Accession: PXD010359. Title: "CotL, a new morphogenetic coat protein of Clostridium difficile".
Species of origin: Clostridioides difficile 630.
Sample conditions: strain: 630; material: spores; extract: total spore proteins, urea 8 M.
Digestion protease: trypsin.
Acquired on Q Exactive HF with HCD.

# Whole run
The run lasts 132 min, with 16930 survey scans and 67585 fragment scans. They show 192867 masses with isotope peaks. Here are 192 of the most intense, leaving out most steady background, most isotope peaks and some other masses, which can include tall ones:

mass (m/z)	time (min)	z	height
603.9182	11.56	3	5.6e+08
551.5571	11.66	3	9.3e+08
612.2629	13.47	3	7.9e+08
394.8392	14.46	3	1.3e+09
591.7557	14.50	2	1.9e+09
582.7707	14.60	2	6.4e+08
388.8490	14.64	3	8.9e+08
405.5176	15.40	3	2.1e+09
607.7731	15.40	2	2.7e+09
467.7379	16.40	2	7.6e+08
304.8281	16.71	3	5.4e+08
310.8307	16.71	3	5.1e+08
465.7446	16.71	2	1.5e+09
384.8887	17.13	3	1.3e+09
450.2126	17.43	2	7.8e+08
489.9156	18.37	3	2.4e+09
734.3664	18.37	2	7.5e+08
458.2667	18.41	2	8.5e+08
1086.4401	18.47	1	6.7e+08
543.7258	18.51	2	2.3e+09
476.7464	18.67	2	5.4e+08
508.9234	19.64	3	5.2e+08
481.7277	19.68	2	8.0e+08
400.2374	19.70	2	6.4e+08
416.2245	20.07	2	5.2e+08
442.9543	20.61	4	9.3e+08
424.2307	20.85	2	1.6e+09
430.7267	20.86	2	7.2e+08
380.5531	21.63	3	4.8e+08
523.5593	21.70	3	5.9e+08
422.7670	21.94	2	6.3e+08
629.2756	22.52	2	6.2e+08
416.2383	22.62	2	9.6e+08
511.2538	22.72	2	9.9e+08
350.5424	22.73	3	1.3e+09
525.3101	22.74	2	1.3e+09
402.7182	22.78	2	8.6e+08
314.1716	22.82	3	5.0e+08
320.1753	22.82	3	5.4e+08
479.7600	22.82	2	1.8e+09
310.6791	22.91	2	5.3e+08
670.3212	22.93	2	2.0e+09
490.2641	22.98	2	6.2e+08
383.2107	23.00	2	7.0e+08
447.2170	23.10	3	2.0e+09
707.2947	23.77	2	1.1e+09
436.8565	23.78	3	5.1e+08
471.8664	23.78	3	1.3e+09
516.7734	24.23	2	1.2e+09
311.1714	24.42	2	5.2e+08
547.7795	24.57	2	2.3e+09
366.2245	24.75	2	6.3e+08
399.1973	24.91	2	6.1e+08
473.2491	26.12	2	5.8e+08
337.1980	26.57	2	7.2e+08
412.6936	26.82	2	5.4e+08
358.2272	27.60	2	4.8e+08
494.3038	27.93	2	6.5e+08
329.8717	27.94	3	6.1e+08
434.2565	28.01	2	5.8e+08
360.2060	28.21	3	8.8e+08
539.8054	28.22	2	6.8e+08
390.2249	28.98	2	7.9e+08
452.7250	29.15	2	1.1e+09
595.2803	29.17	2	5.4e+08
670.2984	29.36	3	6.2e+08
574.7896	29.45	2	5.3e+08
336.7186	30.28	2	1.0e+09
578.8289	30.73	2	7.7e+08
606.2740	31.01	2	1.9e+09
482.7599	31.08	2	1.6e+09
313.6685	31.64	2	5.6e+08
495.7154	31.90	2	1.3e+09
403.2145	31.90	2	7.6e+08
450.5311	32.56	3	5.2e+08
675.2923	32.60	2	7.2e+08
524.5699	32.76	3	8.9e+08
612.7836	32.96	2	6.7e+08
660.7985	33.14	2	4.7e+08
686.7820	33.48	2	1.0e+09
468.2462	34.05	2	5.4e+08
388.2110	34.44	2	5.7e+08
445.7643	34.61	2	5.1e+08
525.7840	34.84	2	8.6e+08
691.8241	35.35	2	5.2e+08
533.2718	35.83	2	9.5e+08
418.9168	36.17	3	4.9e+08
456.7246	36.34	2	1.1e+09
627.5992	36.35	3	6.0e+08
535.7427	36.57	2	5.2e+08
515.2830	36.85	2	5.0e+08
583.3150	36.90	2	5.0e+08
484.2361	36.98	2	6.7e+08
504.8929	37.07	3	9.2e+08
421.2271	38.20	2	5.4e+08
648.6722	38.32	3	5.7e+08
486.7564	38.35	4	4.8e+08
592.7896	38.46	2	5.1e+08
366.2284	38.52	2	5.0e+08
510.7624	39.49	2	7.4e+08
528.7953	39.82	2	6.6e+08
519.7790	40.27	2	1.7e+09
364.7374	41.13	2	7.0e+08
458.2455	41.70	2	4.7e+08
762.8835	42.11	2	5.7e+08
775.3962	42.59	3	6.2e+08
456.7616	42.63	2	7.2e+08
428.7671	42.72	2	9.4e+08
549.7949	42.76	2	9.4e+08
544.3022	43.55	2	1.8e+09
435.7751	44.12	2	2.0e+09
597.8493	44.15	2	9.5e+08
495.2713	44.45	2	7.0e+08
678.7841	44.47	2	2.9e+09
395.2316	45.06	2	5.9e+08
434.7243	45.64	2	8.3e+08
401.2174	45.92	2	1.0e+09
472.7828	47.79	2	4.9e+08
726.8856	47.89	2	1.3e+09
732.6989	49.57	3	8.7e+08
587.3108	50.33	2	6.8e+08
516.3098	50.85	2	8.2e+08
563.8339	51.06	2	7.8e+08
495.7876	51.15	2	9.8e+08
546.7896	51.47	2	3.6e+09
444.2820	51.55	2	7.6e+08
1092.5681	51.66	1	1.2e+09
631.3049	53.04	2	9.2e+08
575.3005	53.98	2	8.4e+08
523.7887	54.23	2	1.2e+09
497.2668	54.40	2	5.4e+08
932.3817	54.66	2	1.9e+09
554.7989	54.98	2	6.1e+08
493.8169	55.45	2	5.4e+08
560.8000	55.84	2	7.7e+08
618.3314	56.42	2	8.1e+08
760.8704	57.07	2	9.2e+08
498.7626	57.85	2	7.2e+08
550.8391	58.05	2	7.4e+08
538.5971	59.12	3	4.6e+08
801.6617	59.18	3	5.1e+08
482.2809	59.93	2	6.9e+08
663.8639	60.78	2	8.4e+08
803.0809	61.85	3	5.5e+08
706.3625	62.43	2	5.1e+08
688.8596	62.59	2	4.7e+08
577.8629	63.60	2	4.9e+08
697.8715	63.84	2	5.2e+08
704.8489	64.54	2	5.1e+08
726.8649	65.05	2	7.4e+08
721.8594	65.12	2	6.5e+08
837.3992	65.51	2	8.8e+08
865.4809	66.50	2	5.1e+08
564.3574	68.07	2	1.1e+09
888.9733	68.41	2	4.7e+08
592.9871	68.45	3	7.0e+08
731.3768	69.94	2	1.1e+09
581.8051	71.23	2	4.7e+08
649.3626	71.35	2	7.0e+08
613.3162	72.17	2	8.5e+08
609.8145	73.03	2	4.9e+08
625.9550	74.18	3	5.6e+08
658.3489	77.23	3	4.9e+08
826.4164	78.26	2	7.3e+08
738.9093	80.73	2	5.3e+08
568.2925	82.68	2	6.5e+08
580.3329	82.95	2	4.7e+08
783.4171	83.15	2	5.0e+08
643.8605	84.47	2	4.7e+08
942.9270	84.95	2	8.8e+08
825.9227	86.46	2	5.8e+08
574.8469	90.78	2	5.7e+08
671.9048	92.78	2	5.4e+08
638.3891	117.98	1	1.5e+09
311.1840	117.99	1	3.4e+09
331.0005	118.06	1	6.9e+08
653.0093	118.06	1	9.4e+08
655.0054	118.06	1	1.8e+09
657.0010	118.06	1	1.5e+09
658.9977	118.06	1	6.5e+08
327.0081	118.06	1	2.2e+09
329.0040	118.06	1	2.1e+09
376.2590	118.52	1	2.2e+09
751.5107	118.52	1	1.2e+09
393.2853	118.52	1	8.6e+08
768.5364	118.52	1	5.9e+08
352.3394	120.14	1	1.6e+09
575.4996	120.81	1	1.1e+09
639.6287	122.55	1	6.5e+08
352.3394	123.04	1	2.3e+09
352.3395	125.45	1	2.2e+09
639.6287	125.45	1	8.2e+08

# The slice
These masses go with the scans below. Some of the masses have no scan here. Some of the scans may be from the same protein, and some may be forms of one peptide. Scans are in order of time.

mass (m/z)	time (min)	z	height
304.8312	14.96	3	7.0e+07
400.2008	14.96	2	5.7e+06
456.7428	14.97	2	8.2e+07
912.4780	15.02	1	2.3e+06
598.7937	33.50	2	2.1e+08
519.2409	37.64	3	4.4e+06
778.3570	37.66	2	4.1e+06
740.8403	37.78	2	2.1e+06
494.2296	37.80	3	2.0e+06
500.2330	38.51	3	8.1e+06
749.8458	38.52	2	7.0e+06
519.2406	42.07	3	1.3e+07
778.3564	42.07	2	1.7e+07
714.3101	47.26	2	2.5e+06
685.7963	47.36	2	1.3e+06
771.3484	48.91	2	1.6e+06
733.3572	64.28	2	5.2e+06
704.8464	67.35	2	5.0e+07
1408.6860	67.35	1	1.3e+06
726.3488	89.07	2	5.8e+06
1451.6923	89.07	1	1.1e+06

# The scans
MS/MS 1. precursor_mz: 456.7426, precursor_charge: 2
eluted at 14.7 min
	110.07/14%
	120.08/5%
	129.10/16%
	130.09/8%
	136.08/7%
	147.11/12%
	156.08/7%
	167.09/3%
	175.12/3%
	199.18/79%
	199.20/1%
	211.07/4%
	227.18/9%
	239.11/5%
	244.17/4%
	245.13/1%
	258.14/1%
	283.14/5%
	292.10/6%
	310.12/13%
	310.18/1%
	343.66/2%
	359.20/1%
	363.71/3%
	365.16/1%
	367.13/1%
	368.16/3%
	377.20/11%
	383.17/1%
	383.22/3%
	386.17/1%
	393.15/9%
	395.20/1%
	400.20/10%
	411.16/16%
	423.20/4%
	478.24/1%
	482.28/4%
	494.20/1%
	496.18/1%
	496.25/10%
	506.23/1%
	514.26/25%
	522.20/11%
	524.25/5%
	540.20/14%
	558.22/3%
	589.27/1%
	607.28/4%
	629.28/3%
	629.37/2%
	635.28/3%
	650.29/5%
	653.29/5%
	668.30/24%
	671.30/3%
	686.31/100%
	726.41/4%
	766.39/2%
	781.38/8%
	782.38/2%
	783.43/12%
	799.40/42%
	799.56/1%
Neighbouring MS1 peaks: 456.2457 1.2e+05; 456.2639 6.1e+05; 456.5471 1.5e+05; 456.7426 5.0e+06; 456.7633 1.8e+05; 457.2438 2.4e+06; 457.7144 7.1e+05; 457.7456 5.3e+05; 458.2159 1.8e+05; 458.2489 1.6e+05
Fragment annotation: {"110.07": "Imm-H", "129.10": "y1-H2O", "130.09": "y1-NH3", "147.11": "y1", "199.18": "a2", "227.18": "b2", "239.11": "internal-HT", "258.14": "y2-H2O", "310.12": "internal-GDH", "343.66": "y6++", "359.20": "y3-H2O", "368.16": "internal-HTE", "377.20": "y3", "400.20": "y7++", "411.16": "internal-GDHT", "423.20": "internal-IGDH", "496.25": "y4-H2O", "514.26": "y4", "668.30": "y6-H2O", "686.31": "y6", "781.38": "y7-H2O", "799.40": "y7"}
Top candidate: IIGDHTEK - 99%

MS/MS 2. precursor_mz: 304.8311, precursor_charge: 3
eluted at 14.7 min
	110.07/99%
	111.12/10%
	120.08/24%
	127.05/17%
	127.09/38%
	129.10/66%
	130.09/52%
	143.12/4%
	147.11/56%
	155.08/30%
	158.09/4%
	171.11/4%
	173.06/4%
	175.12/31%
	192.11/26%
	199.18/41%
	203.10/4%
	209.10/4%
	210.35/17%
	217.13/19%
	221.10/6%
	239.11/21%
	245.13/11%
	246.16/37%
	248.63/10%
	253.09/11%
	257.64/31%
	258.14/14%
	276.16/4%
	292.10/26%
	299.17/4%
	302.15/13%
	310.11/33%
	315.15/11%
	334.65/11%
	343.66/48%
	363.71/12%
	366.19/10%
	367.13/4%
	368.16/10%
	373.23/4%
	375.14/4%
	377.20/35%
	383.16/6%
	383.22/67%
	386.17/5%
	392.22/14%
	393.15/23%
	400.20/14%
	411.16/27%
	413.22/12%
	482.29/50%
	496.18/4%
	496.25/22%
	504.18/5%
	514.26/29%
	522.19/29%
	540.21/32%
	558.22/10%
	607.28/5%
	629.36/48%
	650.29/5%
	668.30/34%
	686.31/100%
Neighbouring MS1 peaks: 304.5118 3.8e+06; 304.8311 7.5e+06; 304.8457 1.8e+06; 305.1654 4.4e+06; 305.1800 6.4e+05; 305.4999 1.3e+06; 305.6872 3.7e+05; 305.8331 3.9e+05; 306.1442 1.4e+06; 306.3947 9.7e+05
The same neutral mass as scan 1, in a different charge state and at about the same time. Shared peaks include that scan's y1, y3, y4, y6, y6++ and y7++.
Fragment annotation: {"110.07": "Imm-H", "129.10": "y1-H2O", "130.09": "y1-NH3", "143.12": "internal-IG-CO", "147.11": "y1", "171.11": "internal-IG", "173.06": "internal-GD", "199.18": "a2", "221.10": "internal-HT-H2O", "239.11": "internal-HT", "248.63": "y4-H2O++", "253.09": "internal-DH", "257.64": "y4++", "276.16": "y2", "310.11": "internal-GDH", "315.15": "y5++", "334.65": "y6-H2O++", "343.66": "y6++", "368.16": "internal-HTE", "377.20": "y3", "400.20": "y7++", "411.16": "internal-GDHT", "496.25": "y4-H2O", "514.26": "y4", "668.30": "y6-H2O", "686.31": "y6"}
Top candidate: IIGDHTEK - 99%

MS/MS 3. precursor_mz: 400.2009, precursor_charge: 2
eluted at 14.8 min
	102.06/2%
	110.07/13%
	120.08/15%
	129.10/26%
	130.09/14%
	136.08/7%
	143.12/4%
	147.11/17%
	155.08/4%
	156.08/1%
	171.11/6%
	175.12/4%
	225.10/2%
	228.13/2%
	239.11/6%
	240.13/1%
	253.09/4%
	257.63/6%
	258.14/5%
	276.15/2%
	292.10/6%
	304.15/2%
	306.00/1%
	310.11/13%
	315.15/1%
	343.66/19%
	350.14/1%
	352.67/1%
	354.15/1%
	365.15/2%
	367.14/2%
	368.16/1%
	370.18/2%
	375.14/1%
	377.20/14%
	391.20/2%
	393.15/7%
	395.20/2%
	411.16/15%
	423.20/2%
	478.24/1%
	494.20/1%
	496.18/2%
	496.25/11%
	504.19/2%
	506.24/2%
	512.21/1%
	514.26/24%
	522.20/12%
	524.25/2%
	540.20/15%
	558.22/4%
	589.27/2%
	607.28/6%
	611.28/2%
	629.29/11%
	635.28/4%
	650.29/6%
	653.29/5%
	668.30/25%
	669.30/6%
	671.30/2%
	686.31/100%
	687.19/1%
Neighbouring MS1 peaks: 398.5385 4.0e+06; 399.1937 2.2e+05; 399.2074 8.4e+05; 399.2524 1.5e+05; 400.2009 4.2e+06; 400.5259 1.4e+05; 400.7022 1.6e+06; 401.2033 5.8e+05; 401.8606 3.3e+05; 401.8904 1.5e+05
Against scan 1, this peptide measures about 113.08 Da lighter. The two peak together, so the shorter may have broken off the longer in the ion source. Recurring here: that scan's y1, y3, y4, y6 and y6++.
Fragment annotation: {"102.06": "Imm-E", "110.07": "Imm-H", "129.10": "y1-H2O", "130.09": "y1-NH3", "143.12": "a2", "147.11": "y1", "171.11": "b2", "225.10": "internal-DH-CO", "239.11": "internal-HT", "253.09": "internal-DH", "257.63": "y4++", "258.14": "a3", "276.15": "y2", "310.11": "internal-GDH", "315.15": "y5++", "343.66": "y6++", "350.14": "internal-HTE-H2O", "368.16": "internal-HTE", "377.20": "y3", "391.20": "precursor-H2O++", "395.20": "a4", "411.16": "internal-GDHT", "423.20": "b4", "496.25": "y4-H2O", "506.24": "b5-H2O", "514.26": "y4", "524.25": "b5", "611.28": "y5-H2O", "629.29": "y5", "635.28": "b6-H2O", "653.29": "b6", "668.30": "y6-H2O", "669.30": "y6-NH3", "686.31": "y6"}
Top candidate: IGDHTEK - 99%

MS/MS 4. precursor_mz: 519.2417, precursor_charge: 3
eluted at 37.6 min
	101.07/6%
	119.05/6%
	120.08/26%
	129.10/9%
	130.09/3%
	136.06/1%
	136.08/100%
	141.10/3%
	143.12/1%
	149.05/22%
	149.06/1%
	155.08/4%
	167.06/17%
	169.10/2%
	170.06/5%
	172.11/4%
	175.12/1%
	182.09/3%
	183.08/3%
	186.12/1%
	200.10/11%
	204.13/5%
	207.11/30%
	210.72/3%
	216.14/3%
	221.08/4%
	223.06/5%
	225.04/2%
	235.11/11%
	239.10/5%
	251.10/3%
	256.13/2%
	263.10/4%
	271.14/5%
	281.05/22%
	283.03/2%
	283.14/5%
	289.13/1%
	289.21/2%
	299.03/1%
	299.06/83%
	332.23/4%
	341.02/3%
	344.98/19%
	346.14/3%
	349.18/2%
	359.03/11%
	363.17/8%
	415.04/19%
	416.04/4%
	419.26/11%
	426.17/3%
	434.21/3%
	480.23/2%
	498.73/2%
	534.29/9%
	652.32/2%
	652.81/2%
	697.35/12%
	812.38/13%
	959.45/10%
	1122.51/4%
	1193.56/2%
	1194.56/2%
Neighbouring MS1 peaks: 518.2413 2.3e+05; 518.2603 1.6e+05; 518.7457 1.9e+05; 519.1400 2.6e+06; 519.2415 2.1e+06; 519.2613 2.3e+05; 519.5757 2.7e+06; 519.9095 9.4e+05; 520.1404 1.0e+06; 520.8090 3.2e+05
Fragment annotation: {"101.07": "Imm-Q", "120.08": "Imm-F", "129.10": "y1-H2O", "130.09": "y1-NH3", "136.08": "Imm-Y", "172.11": "internal-AQ-CO", "200.10": "internal-AQ", "207.11": "a2", "235.11": "b2", "263.10": "internal-FD", "271.14": "internal-AQA", "332.23": "y2", "346.14": "b3-NH3", "349.18": "y5++", "363.17": "b3", "419.26": "y3", "426.17": "internal-YFD", "434.21": "b4", "480.23": "y7++", "534.29": "y4", "697.35": "y5", "812.38": "y6", "959.45": "y7", "1122.51": "y8", "1193.56": "y9", "1194.56": "y9 13C"}
Top candidate: YAQAYFDYDSK(cam)K - 55%; else YAQAYFDYDSKK(cam) - 20%; else none of these - 25%

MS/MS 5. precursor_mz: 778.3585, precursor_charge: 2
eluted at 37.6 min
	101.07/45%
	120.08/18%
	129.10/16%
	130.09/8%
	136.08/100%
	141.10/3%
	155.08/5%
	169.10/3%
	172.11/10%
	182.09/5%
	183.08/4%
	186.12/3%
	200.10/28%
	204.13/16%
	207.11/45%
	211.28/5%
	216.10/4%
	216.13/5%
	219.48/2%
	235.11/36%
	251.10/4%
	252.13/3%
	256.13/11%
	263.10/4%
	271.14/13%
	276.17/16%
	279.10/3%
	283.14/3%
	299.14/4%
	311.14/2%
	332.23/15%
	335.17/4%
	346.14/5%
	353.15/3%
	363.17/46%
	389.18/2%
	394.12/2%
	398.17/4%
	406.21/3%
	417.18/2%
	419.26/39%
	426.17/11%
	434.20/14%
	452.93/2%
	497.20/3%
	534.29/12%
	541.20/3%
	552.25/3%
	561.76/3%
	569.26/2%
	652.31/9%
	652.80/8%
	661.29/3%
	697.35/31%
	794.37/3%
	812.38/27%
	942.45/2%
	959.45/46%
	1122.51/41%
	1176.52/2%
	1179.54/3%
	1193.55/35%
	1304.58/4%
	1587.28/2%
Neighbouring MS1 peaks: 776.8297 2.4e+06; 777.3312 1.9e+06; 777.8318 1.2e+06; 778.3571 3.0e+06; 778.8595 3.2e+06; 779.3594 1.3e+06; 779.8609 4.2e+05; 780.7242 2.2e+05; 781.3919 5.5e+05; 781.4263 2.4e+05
Fragment annotation: {"101.07": "Imm-Q", "120.08": "Imm-F", "129.10": "y1-H2O", "130.09": "y1-NH3", "136.08": "Imm-Y", "172.11": "internal-AQ-CO", "200.10": "internal-AQ", "207.11": "a2", "235.11": "b2", "251.10": "internal-DY-CO", "263.10": "internal-FD", "271.14": "internal-AQA", "279.10": "internal-DY", "283.14": "internal-YF-CO", "311.14": "internal-YF", "332.23": "y2", "335.17": "a3", "346.14": "b3-NH3", "363.17": "b3", "406.21": "a4", "417.18": "b4-NH3", "419.26": "y3", "426.17": "internal-YFD", "434.20": "b4", "497.20": "internal-AYFD", "534.29": "y4", "541.20": "internal-FDYD", "561.76": "y8++", "652.31": "y10-H2O++", "652.80": "y10-NH3++", "697.35": "y5", "794.37": "y6-H2O", "812.38": "y6", "959.45": "y7", "1122.51": "y8", "1176.52": "y9-NH3", "1193.55": "y9", "1304.58": "y10-NH3"}
Top candidate: YAQAYFDYDSK(cam)K - 60%; else YAQAYFDYDSKK(cam) - 15%; else none of these - 25%

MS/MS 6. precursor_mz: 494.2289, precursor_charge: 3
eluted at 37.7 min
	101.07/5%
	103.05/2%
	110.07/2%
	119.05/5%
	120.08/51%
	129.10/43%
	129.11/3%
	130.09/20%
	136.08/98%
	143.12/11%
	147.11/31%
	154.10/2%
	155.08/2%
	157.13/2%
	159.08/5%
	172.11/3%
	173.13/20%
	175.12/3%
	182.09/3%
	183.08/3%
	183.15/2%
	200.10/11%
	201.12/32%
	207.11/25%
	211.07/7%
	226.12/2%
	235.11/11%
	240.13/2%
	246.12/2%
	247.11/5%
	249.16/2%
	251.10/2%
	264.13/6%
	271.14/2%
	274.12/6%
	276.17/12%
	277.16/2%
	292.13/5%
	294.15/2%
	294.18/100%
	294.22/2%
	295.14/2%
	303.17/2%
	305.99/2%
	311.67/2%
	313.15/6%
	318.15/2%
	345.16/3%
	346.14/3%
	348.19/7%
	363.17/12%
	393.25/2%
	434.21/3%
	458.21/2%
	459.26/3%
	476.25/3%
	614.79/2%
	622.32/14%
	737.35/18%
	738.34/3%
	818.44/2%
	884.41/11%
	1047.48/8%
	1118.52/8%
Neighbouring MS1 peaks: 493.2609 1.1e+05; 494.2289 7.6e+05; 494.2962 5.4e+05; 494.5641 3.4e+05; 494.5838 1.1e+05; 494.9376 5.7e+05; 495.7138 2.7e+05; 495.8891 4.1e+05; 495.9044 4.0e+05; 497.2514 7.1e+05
Fragment annotation: {"101.07": "Imm-Q", "120.08": "Imm-F", "129.10": "y1-H2O", "130.09": "y1-NH3", "136.08": "Imm-Y", "147.11": "y1", "172.11": "internal-AQ-CO", "200.10": "internal-AQ", "207.11": "a2", "235.11": "b2", "271.14": "internal-AQA", "295.14": "internal-D(-h2o)SK-H2O", "311.67": "y5++", "313.15": "internal-D(-h2o)SK", "345.16": "b3-H2O", "346.14": "b3-NH3", "363.17": "b3", "434.21": "b4", "459.26": "y4", "614.79": "y10-H2O++", "622.32": "y5", "737.35": "y6", "884.41": "y7", "1047.48": "y8", "1118.52": "y9"}
Top candidate: YAQAYFDYD(-h2o)SKK - 75%; else YAQAYFDYDS(-h2o)KK - 15%

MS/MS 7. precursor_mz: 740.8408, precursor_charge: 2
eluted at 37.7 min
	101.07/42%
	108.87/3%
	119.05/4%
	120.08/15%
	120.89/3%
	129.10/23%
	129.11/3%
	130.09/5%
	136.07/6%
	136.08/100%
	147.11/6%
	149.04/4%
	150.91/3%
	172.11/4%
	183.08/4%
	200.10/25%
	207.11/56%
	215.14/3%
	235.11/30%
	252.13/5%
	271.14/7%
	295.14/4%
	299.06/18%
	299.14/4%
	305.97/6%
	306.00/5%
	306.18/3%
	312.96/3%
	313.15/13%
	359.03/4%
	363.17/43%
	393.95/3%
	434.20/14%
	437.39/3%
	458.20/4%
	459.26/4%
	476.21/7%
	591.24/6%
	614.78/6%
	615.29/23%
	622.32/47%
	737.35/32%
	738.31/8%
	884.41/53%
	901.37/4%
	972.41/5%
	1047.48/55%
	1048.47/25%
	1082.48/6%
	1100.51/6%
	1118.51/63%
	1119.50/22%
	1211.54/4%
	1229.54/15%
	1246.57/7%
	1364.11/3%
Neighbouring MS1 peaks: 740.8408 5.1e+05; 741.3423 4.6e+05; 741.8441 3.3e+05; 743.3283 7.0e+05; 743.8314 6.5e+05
Fragment annotation: {"101.07": "Imm-Q", "120.08": "Imm-F", "129.10": "y1-H2O", "130.09": "y1-NH3", "136.08": "Imm-Y", "147.11": "y1", "172.11": "internal-AQ-CO", "200.10": "internal-AQ", "207.11": "a2", "235.11": "b2", "271.14": "internal-AQA", "295.14": "internal-D(-h2o)SK-H2O", "313.15": "internal-D(-h2o)SK", "363.17": "b3", "434.20": "b4", "459.26": "y4", "476.21": "internal-YD(-h2o)SK", "614.78": "y10-H2O++", "615.29": "y10-NH3++", "622.32": "y5", "737.35": "y6", "884.41": "y7", "1047.48": "y8", "1100.51": "y9-H2O", "1118.51": "y9", "1229.54": "y10-NH3", "1246.57": "y10"}
Top candidate: YAQAYFDYD(-h2o)SKK - 75%; else YAQAYFDYDS(-h2o)KK - 15%

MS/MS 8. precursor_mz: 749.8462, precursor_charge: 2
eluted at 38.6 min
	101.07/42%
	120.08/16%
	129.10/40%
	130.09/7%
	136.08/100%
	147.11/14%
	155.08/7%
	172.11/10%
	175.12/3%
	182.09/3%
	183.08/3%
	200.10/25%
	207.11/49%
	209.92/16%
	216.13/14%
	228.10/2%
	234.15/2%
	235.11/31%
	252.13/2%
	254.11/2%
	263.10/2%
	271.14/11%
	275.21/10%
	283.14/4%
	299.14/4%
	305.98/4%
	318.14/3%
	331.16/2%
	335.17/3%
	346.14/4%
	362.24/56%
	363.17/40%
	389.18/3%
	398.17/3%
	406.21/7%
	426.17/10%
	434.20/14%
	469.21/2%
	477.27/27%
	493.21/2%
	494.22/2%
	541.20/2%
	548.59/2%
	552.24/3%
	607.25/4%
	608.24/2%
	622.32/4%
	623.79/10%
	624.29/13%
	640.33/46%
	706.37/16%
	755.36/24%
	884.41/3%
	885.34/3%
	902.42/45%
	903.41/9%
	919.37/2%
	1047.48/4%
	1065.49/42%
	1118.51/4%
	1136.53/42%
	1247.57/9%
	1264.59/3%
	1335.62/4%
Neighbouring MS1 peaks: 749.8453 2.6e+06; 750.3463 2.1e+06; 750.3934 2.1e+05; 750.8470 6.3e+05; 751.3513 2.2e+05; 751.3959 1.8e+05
Fragment annotation: {"101.07": "Imm-Q", "120.08": "Imm-F", "129.10": "y1-H2O", "130.09": "y1-NH3", "136.08": "Imm-Y", "147.11": "y1", "172.11": "internal-AQ-CO", "200.10": "internal-AQ", "207.11": "a2", "216.13": "internal-SK", "235.11": "b2", "263.10": "internal-FD", "271.14": "internal-AQA", "275.21": "y2", "331.16": "internal-DSK", "335.17": "a3", "346.14": "b3-NH3", "362.24": "y3", "363.17": "b3", "406.21": "a4", "426.17": "internal-YFD", "434.20": "b4", "477.27": "y4", "494.22": "internal-YDSK", "541.20": "internal-FDYD", "622.32": "y5-H2O", "623.79": "y10-H2O++", "624.29": "y10-NH3++", "640.33": "y5", "755.36": "y6", "884.41": "y7-H2O", "902.42": "y7", "1047.48": "y8-H2O", "1065.49": "y8", "1136.53": "y9", "1247.57": "y10-NH3", "1264.59": "y10", "1335.62": "y11"}
Top candidate: YAQAYFDYDSKK - 99%

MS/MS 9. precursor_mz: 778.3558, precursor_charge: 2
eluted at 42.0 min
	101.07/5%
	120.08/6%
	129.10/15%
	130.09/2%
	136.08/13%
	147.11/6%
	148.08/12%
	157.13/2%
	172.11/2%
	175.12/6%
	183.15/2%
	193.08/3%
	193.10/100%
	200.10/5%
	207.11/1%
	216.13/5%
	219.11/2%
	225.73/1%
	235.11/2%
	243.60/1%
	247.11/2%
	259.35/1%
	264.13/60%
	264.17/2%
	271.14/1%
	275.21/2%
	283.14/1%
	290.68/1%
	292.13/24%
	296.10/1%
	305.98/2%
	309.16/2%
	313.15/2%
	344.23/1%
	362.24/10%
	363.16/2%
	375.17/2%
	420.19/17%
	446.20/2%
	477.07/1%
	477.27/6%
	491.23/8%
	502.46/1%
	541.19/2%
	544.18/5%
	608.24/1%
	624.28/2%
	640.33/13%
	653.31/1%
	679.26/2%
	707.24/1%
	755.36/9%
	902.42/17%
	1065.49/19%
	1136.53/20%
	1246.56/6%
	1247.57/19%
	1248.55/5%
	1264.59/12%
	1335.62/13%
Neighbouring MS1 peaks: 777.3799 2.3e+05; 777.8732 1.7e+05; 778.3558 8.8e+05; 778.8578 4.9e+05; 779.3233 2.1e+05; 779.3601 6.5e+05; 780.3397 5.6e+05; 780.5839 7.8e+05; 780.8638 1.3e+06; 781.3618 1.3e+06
Against scan 8, this peptide measures about 57.02 Da heavier. Recurring here: that scan's y4, y5, y6, y7, y8, y9, y10 and y11. Shifted by that mass: scan 8's b2 to 292.13, b3 to 420.19, b4 to 491.23.
Fragment annotation: {"101.07": "Imm-Q", "120.08": "Imm-F", "129.10": "y1-H2O", "130.09": "y1-NH3", "136.08": "Imm-Y", "147.11": "y1", "172.11": "internal-AQ-CO", "193.10": "a1", "200.10": "internal-AQ", "207.11": "internal-AY-CO", "216.13": "internal-SK", "235.11": "internal-AY", "264.13": "a2", "271.14": "internal-AQA", "275.21": "y2", "292.13": "b2", "344.23": "y3-H2O", "362.24": "y3", "363.16": "internal-QAY", "420.19": "b3", "477.27": "y4", "491.23": "b4", "541.19": "internal-FDYD", "624.28": "y10-NH3++", "640.33": "y5", "755.36": "y6", "902.42": "y7", "1065.49": "y8", "1136.53": "y9", "1246.56": "y10-H2O", "1247.57": "y10-NH3", "1264.59": "y10", "1335.62": "y11"}
Top candidate: (cam)-YAQAYFDYDSKK - 85%; else none of these - 15%

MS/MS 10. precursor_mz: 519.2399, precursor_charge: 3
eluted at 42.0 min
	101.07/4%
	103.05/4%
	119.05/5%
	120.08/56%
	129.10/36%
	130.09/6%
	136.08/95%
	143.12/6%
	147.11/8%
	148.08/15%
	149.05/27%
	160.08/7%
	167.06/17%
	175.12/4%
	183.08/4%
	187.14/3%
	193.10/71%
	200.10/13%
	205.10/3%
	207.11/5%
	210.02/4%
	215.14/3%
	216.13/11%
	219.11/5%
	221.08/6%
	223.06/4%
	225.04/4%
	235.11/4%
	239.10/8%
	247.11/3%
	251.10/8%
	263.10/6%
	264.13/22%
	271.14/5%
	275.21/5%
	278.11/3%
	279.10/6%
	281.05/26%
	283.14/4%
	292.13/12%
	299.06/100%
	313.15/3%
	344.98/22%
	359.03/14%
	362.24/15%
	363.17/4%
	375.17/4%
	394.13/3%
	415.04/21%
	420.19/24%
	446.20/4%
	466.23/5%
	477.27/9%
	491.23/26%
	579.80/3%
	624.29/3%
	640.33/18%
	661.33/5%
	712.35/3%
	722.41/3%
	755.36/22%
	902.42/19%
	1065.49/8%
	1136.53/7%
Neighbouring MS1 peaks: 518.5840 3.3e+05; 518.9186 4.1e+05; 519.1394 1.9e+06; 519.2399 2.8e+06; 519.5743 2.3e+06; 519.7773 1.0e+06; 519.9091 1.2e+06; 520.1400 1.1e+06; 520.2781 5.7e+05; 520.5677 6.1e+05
Same neutral mass as scan 9, at another charge and at about the same time. The peaks in common include that scan's y2, y3, y4, y5, y6, y7, y8 and y9.
Fragment annotation: {"101.07": "Imm-Q", "120.08": "Imm-F", "129.10": "y1-H2O", "130.09": "y1-NH3", "136.08": "Imm-Y", "147.11": "y1", "193.10": "a1", "200.10": "internal-AQ", "207.11": "internal-AY-CO", "216.13": "internal-SK", "235.11": "internal-AY", "251.10": "internal-DY-CO", "263.10": "internal-FD", "264.13": "a2", "271.14": "internal-AQA", "275.21": "y2", "279.10": "internal-DY", "292.13": "b2", "362.24": "y3", "363.17": "internal-QAY", "394.13": "internal-DYD", "420.19": "b3", "477.27": "y4", "491.23": "b4", "624.29": "y10-NH3++", "640.33": "y5", "755.36": "y6", "902.42": "y7", "1065.49": "y8", "1136.53": "y9"}
Top candidate: (cam)-YAQAYFDYDSKK - 75%; else none of these - 25%

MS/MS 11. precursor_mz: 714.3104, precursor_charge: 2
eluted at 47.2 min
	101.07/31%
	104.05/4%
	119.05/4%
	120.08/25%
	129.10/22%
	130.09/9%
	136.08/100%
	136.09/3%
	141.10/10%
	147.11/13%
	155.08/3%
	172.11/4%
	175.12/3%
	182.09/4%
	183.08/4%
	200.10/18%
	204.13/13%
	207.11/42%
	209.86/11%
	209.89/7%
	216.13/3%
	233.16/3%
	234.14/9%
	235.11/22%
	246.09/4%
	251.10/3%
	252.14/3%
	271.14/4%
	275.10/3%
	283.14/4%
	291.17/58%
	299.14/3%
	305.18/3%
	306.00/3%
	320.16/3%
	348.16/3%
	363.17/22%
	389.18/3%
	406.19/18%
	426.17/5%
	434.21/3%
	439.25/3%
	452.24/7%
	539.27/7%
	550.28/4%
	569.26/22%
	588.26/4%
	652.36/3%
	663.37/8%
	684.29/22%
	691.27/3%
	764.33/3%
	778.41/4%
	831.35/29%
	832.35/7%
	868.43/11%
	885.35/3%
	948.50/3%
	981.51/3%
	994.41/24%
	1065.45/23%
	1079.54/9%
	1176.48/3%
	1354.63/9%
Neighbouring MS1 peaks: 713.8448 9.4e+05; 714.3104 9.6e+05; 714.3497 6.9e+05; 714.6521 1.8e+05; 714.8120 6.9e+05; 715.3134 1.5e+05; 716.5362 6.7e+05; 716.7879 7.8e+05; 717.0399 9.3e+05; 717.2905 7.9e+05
Relative to scan 8, this peptide measures about 71.07 Da lighter. Shared peaks include scan 8's b2, b3, b4 and y1. Moved by the same mass: that scan's y4 to 406.19 (y3 here), y5 to 569.26 (y4 here), y6 to 684.29 (y5 here), y7 to 831.35 (y6 here), y8 to 994.41 (y7 here).
Fragment annotation: {"101.07": "Imm-Q", "120.08": "Imm-F", "129.10": "y1-H2O", "130.09": "y1-NH3", "136.08": "Imm-Y", "147.11": "y1", "172.11": "internal-AQ-CO", "200.10": "internal-AQ", "207.11": "a2", "216.13": "y2-H2O", "234.14": "y2", "235.11": "b2", "271.14": "internal-AQA", "363.17": "b3", "406.19": "y3", "426.17": "internal-YFD", "434.21": "b4", "569.26": "y4", "588.26": "y9-H2O++", "684.29": "y5", "831.35": "y6", "994.41": "y7", "1065.45": "y8", "1176.48": "b9-H2O"}
Top candidate: YAQAYFDYD(cam)SK - 70%; else none of these - 30%

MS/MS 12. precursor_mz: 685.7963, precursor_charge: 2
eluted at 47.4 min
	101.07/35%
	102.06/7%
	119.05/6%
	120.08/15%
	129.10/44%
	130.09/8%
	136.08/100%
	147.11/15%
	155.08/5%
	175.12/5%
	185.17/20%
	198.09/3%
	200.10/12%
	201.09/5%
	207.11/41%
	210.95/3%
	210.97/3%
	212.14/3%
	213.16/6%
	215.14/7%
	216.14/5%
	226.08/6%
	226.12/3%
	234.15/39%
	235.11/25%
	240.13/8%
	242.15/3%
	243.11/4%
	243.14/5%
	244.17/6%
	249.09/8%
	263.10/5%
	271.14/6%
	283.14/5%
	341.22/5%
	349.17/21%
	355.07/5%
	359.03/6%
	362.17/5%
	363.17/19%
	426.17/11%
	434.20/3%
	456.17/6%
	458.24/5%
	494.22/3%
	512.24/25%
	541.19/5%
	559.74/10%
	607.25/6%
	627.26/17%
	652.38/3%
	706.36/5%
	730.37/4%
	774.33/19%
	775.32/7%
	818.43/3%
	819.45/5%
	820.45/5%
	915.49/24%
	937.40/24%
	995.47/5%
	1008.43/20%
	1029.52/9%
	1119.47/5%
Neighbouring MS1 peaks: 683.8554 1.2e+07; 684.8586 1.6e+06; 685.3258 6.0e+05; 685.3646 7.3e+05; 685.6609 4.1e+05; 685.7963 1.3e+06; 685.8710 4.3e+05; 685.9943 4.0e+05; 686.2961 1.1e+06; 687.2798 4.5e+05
Compared with scan 8, this peptide measures about 128.10 Da lighter. Recurring here: scan 8's b2, b3, b4 and y1. Shifted by that mass: scan 8's y3 to 234.15 (y2 here), y4 to 349.17 (y3 here), y5 to 512.24 (y4 here), y6 to 627.26 (y5 here), y7 to 774.33 (y6 here).
Fragment annotation: {"101.07": "Imm-Q", "120.08": "Imm-F", "129.10": "y1-H2O", "130.09": "y1-NH3", "136.08": "Imm-Y", "147.11": "y1", "200.10": "internal-AQ", "207.11": "a2", "216.14": "y2-H2O", "234.15": "y2", "235.11": "b2", "263.10": "internal-FD", "271.14": "internal-AQA", "349.17": "y3", "363.17": "b3", "426.17": "internal-YFD", "434.20": "b4", "494.22": "y4-H2O", "512.24": "y4", "541.19": "internal-FDYD", "559.74": "y9-H2O++", "627.26": "y5", "774.33": "y6", "937.40": "y7", "1008.43": "y8", "1119.47": "y9-NH3"}
Top candidate: YAQAYFDYDSK - 99%

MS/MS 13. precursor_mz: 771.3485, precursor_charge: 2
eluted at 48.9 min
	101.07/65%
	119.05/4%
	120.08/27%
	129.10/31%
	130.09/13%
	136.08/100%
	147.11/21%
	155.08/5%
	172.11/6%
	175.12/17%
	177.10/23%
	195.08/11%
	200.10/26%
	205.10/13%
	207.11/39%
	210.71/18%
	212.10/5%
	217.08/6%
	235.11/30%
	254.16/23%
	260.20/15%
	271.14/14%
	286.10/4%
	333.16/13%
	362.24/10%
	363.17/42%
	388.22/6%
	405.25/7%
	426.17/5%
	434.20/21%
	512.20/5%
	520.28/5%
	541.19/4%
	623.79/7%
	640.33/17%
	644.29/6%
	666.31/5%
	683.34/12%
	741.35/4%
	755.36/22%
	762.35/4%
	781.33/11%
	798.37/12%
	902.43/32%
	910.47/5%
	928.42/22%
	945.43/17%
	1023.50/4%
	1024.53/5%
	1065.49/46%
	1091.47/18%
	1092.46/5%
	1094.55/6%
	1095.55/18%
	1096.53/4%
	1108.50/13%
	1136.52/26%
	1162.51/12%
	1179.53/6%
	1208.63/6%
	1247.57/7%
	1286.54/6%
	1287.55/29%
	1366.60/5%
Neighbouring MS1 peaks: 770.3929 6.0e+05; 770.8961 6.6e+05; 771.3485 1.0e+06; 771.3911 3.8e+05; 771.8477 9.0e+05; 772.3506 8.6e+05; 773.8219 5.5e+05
Compared with scan 8, the neutral mass is about 43.00 Da heavier. Shared peaks include scan 8's b2, b3, b4 and y1. Shifted by that mass: scan 8's y3 to 405.25, y4 to 520.28, y5 to 683.34, y6 to 798.37, y7 to 945.43.
Fragment annotation: {"101.07": "Imm-Q", "120.08": "Imm-F", "129.10": "y1-H2O", "130.09": "y1-NH3", "136.08": "Imm-Y", "147.11": "y1", "172.11": "internal-AQ-CO", "200.10": "internal-AQ", "207.11": "a2", "235.11": "b2", "271.14": "internal-AQA", "363.17": "b3", "388.22": "y3-NH3", "405.25": "y3", "426.17": "internal-YFD", "434.20": "b4", "520.28": "y4", "541.19": "internal-FDYD", "666.31": "y5-NH3", "683.34": "y5", "762.35": "precursor-H2O++", "781.33": "y6-NH3", "798.37": "y6", "945.43": "y7", "1091.47": "y8-NH3", "1108.50": "y8", "1162.51": "y9-NH3", "1179.53": "y9"}
Top candidate: YAQAYFDYDSK(carb)K - 90%

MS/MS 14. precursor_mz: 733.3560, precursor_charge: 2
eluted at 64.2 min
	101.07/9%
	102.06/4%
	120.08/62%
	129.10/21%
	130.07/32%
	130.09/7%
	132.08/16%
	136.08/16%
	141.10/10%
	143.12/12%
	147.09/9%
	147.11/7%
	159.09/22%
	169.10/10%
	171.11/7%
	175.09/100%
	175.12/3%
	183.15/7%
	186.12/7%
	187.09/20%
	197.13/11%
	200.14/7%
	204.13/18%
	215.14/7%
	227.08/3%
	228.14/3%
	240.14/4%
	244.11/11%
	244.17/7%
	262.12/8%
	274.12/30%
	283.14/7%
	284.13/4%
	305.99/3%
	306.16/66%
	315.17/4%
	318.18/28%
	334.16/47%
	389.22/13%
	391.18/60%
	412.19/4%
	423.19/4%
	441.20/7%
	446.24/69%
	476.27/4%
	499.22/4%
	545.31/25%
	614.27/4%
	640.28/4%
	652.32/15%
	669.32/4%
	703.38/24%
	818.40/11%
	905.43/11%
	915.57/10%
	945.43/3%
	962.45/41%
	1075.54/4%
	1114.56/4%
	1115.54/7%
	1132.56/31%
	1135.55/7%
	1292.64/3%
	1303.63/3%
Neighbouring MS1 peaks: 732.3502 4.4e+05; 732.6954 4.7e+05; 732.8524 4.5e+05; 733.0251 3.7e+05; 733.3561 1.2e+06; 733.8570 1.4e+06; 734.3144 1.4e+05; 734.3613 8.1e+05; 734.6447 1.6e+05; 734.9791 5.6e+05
Fragment annotation: none
Top candidate: unassigned

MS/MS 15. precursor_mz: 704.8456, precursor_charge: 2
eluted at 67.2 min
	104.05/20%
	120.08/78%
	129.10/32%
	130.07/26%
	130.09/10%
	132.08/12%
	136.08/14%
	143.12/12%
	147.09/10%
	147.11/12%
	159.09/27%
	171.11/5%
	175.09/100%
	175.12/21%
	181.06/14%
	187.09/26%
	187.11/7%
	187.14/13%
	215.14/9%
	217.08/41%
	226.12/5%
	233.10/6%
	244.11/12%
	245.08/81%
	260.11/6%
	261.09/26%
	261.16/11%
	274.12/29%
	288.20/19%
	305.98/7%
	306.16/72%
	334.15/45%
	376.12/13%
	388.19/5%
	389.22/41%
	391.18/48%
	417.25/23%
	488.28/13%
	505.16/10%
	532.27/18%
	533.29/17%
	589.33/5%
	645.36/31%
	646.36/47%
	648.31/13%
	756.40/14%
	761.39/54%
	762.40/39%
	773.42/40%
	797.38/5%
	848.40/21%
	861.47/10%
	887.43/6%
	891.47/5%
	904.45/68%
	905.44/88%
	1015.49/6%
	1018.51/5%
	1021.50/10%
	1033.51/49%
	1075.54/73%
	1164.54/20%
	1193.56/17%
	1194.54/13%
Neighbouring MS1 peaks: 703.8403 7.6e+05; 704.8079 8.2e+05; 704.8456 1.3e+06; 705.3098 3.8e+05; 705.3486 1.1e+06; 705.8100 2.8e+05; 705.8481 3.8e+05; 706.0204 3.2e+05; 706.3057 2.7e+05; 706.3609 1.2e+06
Fragment annotation: {"120.08": "Imm-F", "129.10": "y1-H2O", "130.09": "y1-NH3", "143.12": "internal-GL-CO", "147.11": "y1", "159.09": "Imm-W", "171.11": "internal-GL", "244.11": "internal-WG", "261.16": "y2", "306.16": "a2", "334.15": "b2", "389.22": "y4", "391.18": "b3", "488.28": "y5", "589.33": "y6", "646.36": "y7", "648.31": "b6", "761.39": "y8", "848.40": "y9", "887.43": "y10-H2O", "905.44": "y10", "1018.51": "y11", "1075.54": "y12"}
Top candidate: FWGLGSDGTVGANK - 99%

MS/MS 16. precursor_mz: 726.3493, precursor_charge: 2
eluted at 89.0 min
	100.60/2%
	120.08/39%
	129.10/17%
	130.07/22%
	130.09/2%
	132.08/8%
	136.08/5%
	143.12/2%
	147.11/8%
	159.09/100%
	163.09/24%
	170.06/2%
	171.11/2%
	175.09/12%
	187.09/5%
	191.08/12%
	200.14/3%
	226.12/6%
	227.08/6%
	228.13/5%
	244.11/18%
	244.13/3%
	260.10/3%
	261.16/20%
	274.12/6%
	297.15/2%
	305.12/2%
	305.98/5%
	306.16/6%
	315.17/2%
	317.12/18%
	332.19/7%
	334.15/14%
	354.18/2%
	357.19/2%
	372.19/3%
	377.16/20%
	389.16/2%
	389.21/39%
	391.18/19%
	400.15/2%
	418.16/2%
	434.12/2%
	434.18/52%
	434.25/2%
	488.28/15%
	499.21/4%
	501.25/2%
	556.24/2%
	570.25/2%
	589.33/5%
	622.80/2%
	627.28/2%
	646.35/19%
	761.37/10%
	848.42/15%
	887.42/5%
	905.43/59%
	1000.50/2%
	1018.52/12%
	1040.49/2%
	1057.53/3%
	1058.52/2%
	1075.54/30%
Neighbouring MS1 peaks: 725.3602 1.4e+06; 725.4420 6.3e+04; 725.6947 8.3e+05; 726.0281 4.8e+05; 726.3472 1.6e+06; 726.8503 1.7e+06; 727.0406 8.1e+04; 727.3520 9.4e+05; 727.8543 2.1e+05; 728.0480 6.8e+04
Compared with scan 15, the neutral mass is about 43.01 Da heavier. Recurring here: that scan's y5, y6, y7, y8, y9, y10, y11 and y12. Moved by the same mass: scan 15's b2 to 377.16, b3 to 434.18.
Fragment annotation: {"120.08": "Imm-F", "129.10": "y1-H2O", "130.09": "y1-NH3", "143.12": "internal-GL-CO", "147.11": "y1", "159.09": "Imm-W", "163.09": "a1", "171.11": "internal-GL", "191.08": "b1", "228.13": "internal-GLG", "244.11": "internal-WG", "244.13": "y2-NH3", "261.16": "y2", "315.17": "y3-NH3", "332.19": "y3", "357.19": "internal-WGL", "372.19": "y4-NH3", "377.16": "b2", "389.21": "y4", "434.18": "b3", "488.28": "y5", "501.25": "y11-NH3++", "589.33": "y6", "622.80": "y13-NH3++", "646.35": "y7", "761.37": "y8", "848.42": "y9", "887.42": "y10-H2O", "905.43": "y10", "1000.50": "y11-H2O", "1018.52": "y11", "1057.53": "y12-H2O", "1058.52": "y12-NH3", "1075.54": "y12"}
Top candidate: (carb)-FWGLGSDGTVGANK - 85%; else none of these - 15%

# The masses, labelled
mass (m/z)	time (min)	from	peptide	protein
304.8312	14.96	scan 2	IIGDHTEK	pfo
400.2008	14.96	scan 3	IGDHTEK	pfo
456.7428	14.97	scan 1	IIGDHTEK	pfo
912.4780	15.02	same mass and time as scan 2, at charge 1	IIGDHTEK	pfo
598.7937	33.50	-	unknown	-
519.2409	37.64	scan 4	YAQAYFDYDSK(cam)K (uncertain)	pfo, if the peptide is right
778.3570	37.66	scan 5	YAQAYFDYDSK(cam)K (uncertain)	pfo, if the peptide is right
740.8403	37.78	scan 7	YAQAYFDYD(-h2o)SKK (site uncertain)	pfo
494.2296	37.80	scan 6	YAQAYFDYD(-h2o)SKK (site uncertain)	pfo
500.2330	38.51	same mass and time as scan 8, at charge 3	YAQAYFDYDSKK	pfo
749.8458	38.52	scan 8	YAQAYFDYDSKK	pfo
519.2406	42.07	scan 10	(cam)-YAQAYFDYDSKK (uncertain)	pfo, if the peptide is right
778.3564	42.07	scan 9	(cam)-YAQAYFDYDSKK	pfo
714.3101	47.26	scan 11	YAQAYFDYD(cam)SK (uncertain)	pfo, if the peptide is right
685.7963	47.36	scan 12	YAQAYFDYDSK	pfo
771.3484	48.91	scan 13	YAQAYFDYDSK(carb)K	pfo
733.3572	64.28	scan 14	unknown	-
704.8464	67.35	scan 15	FWGLGSDGTVGANK	pfo
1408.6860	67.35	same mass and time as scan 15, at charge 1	FWGLGSDGTVGANK	pfo
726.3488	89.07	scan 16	(carb)-FWGLGSDGTVGANK	pfo
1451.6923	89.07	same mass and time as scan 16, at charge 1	(carb)-FWGLGSDGTVGANK	pfo

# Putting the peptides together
- Scans 1, 2, 3, 6, 7, 8, 9, 12, 13, 15 and 16: 5 peptides of Pyruvate:ferredoxin oxidoreductase (pfo, Q183B6). These scans cover residues 421-434 and 439-458 of its 1179 residues. Scans 4, 5, 10 and 11 may belong here too.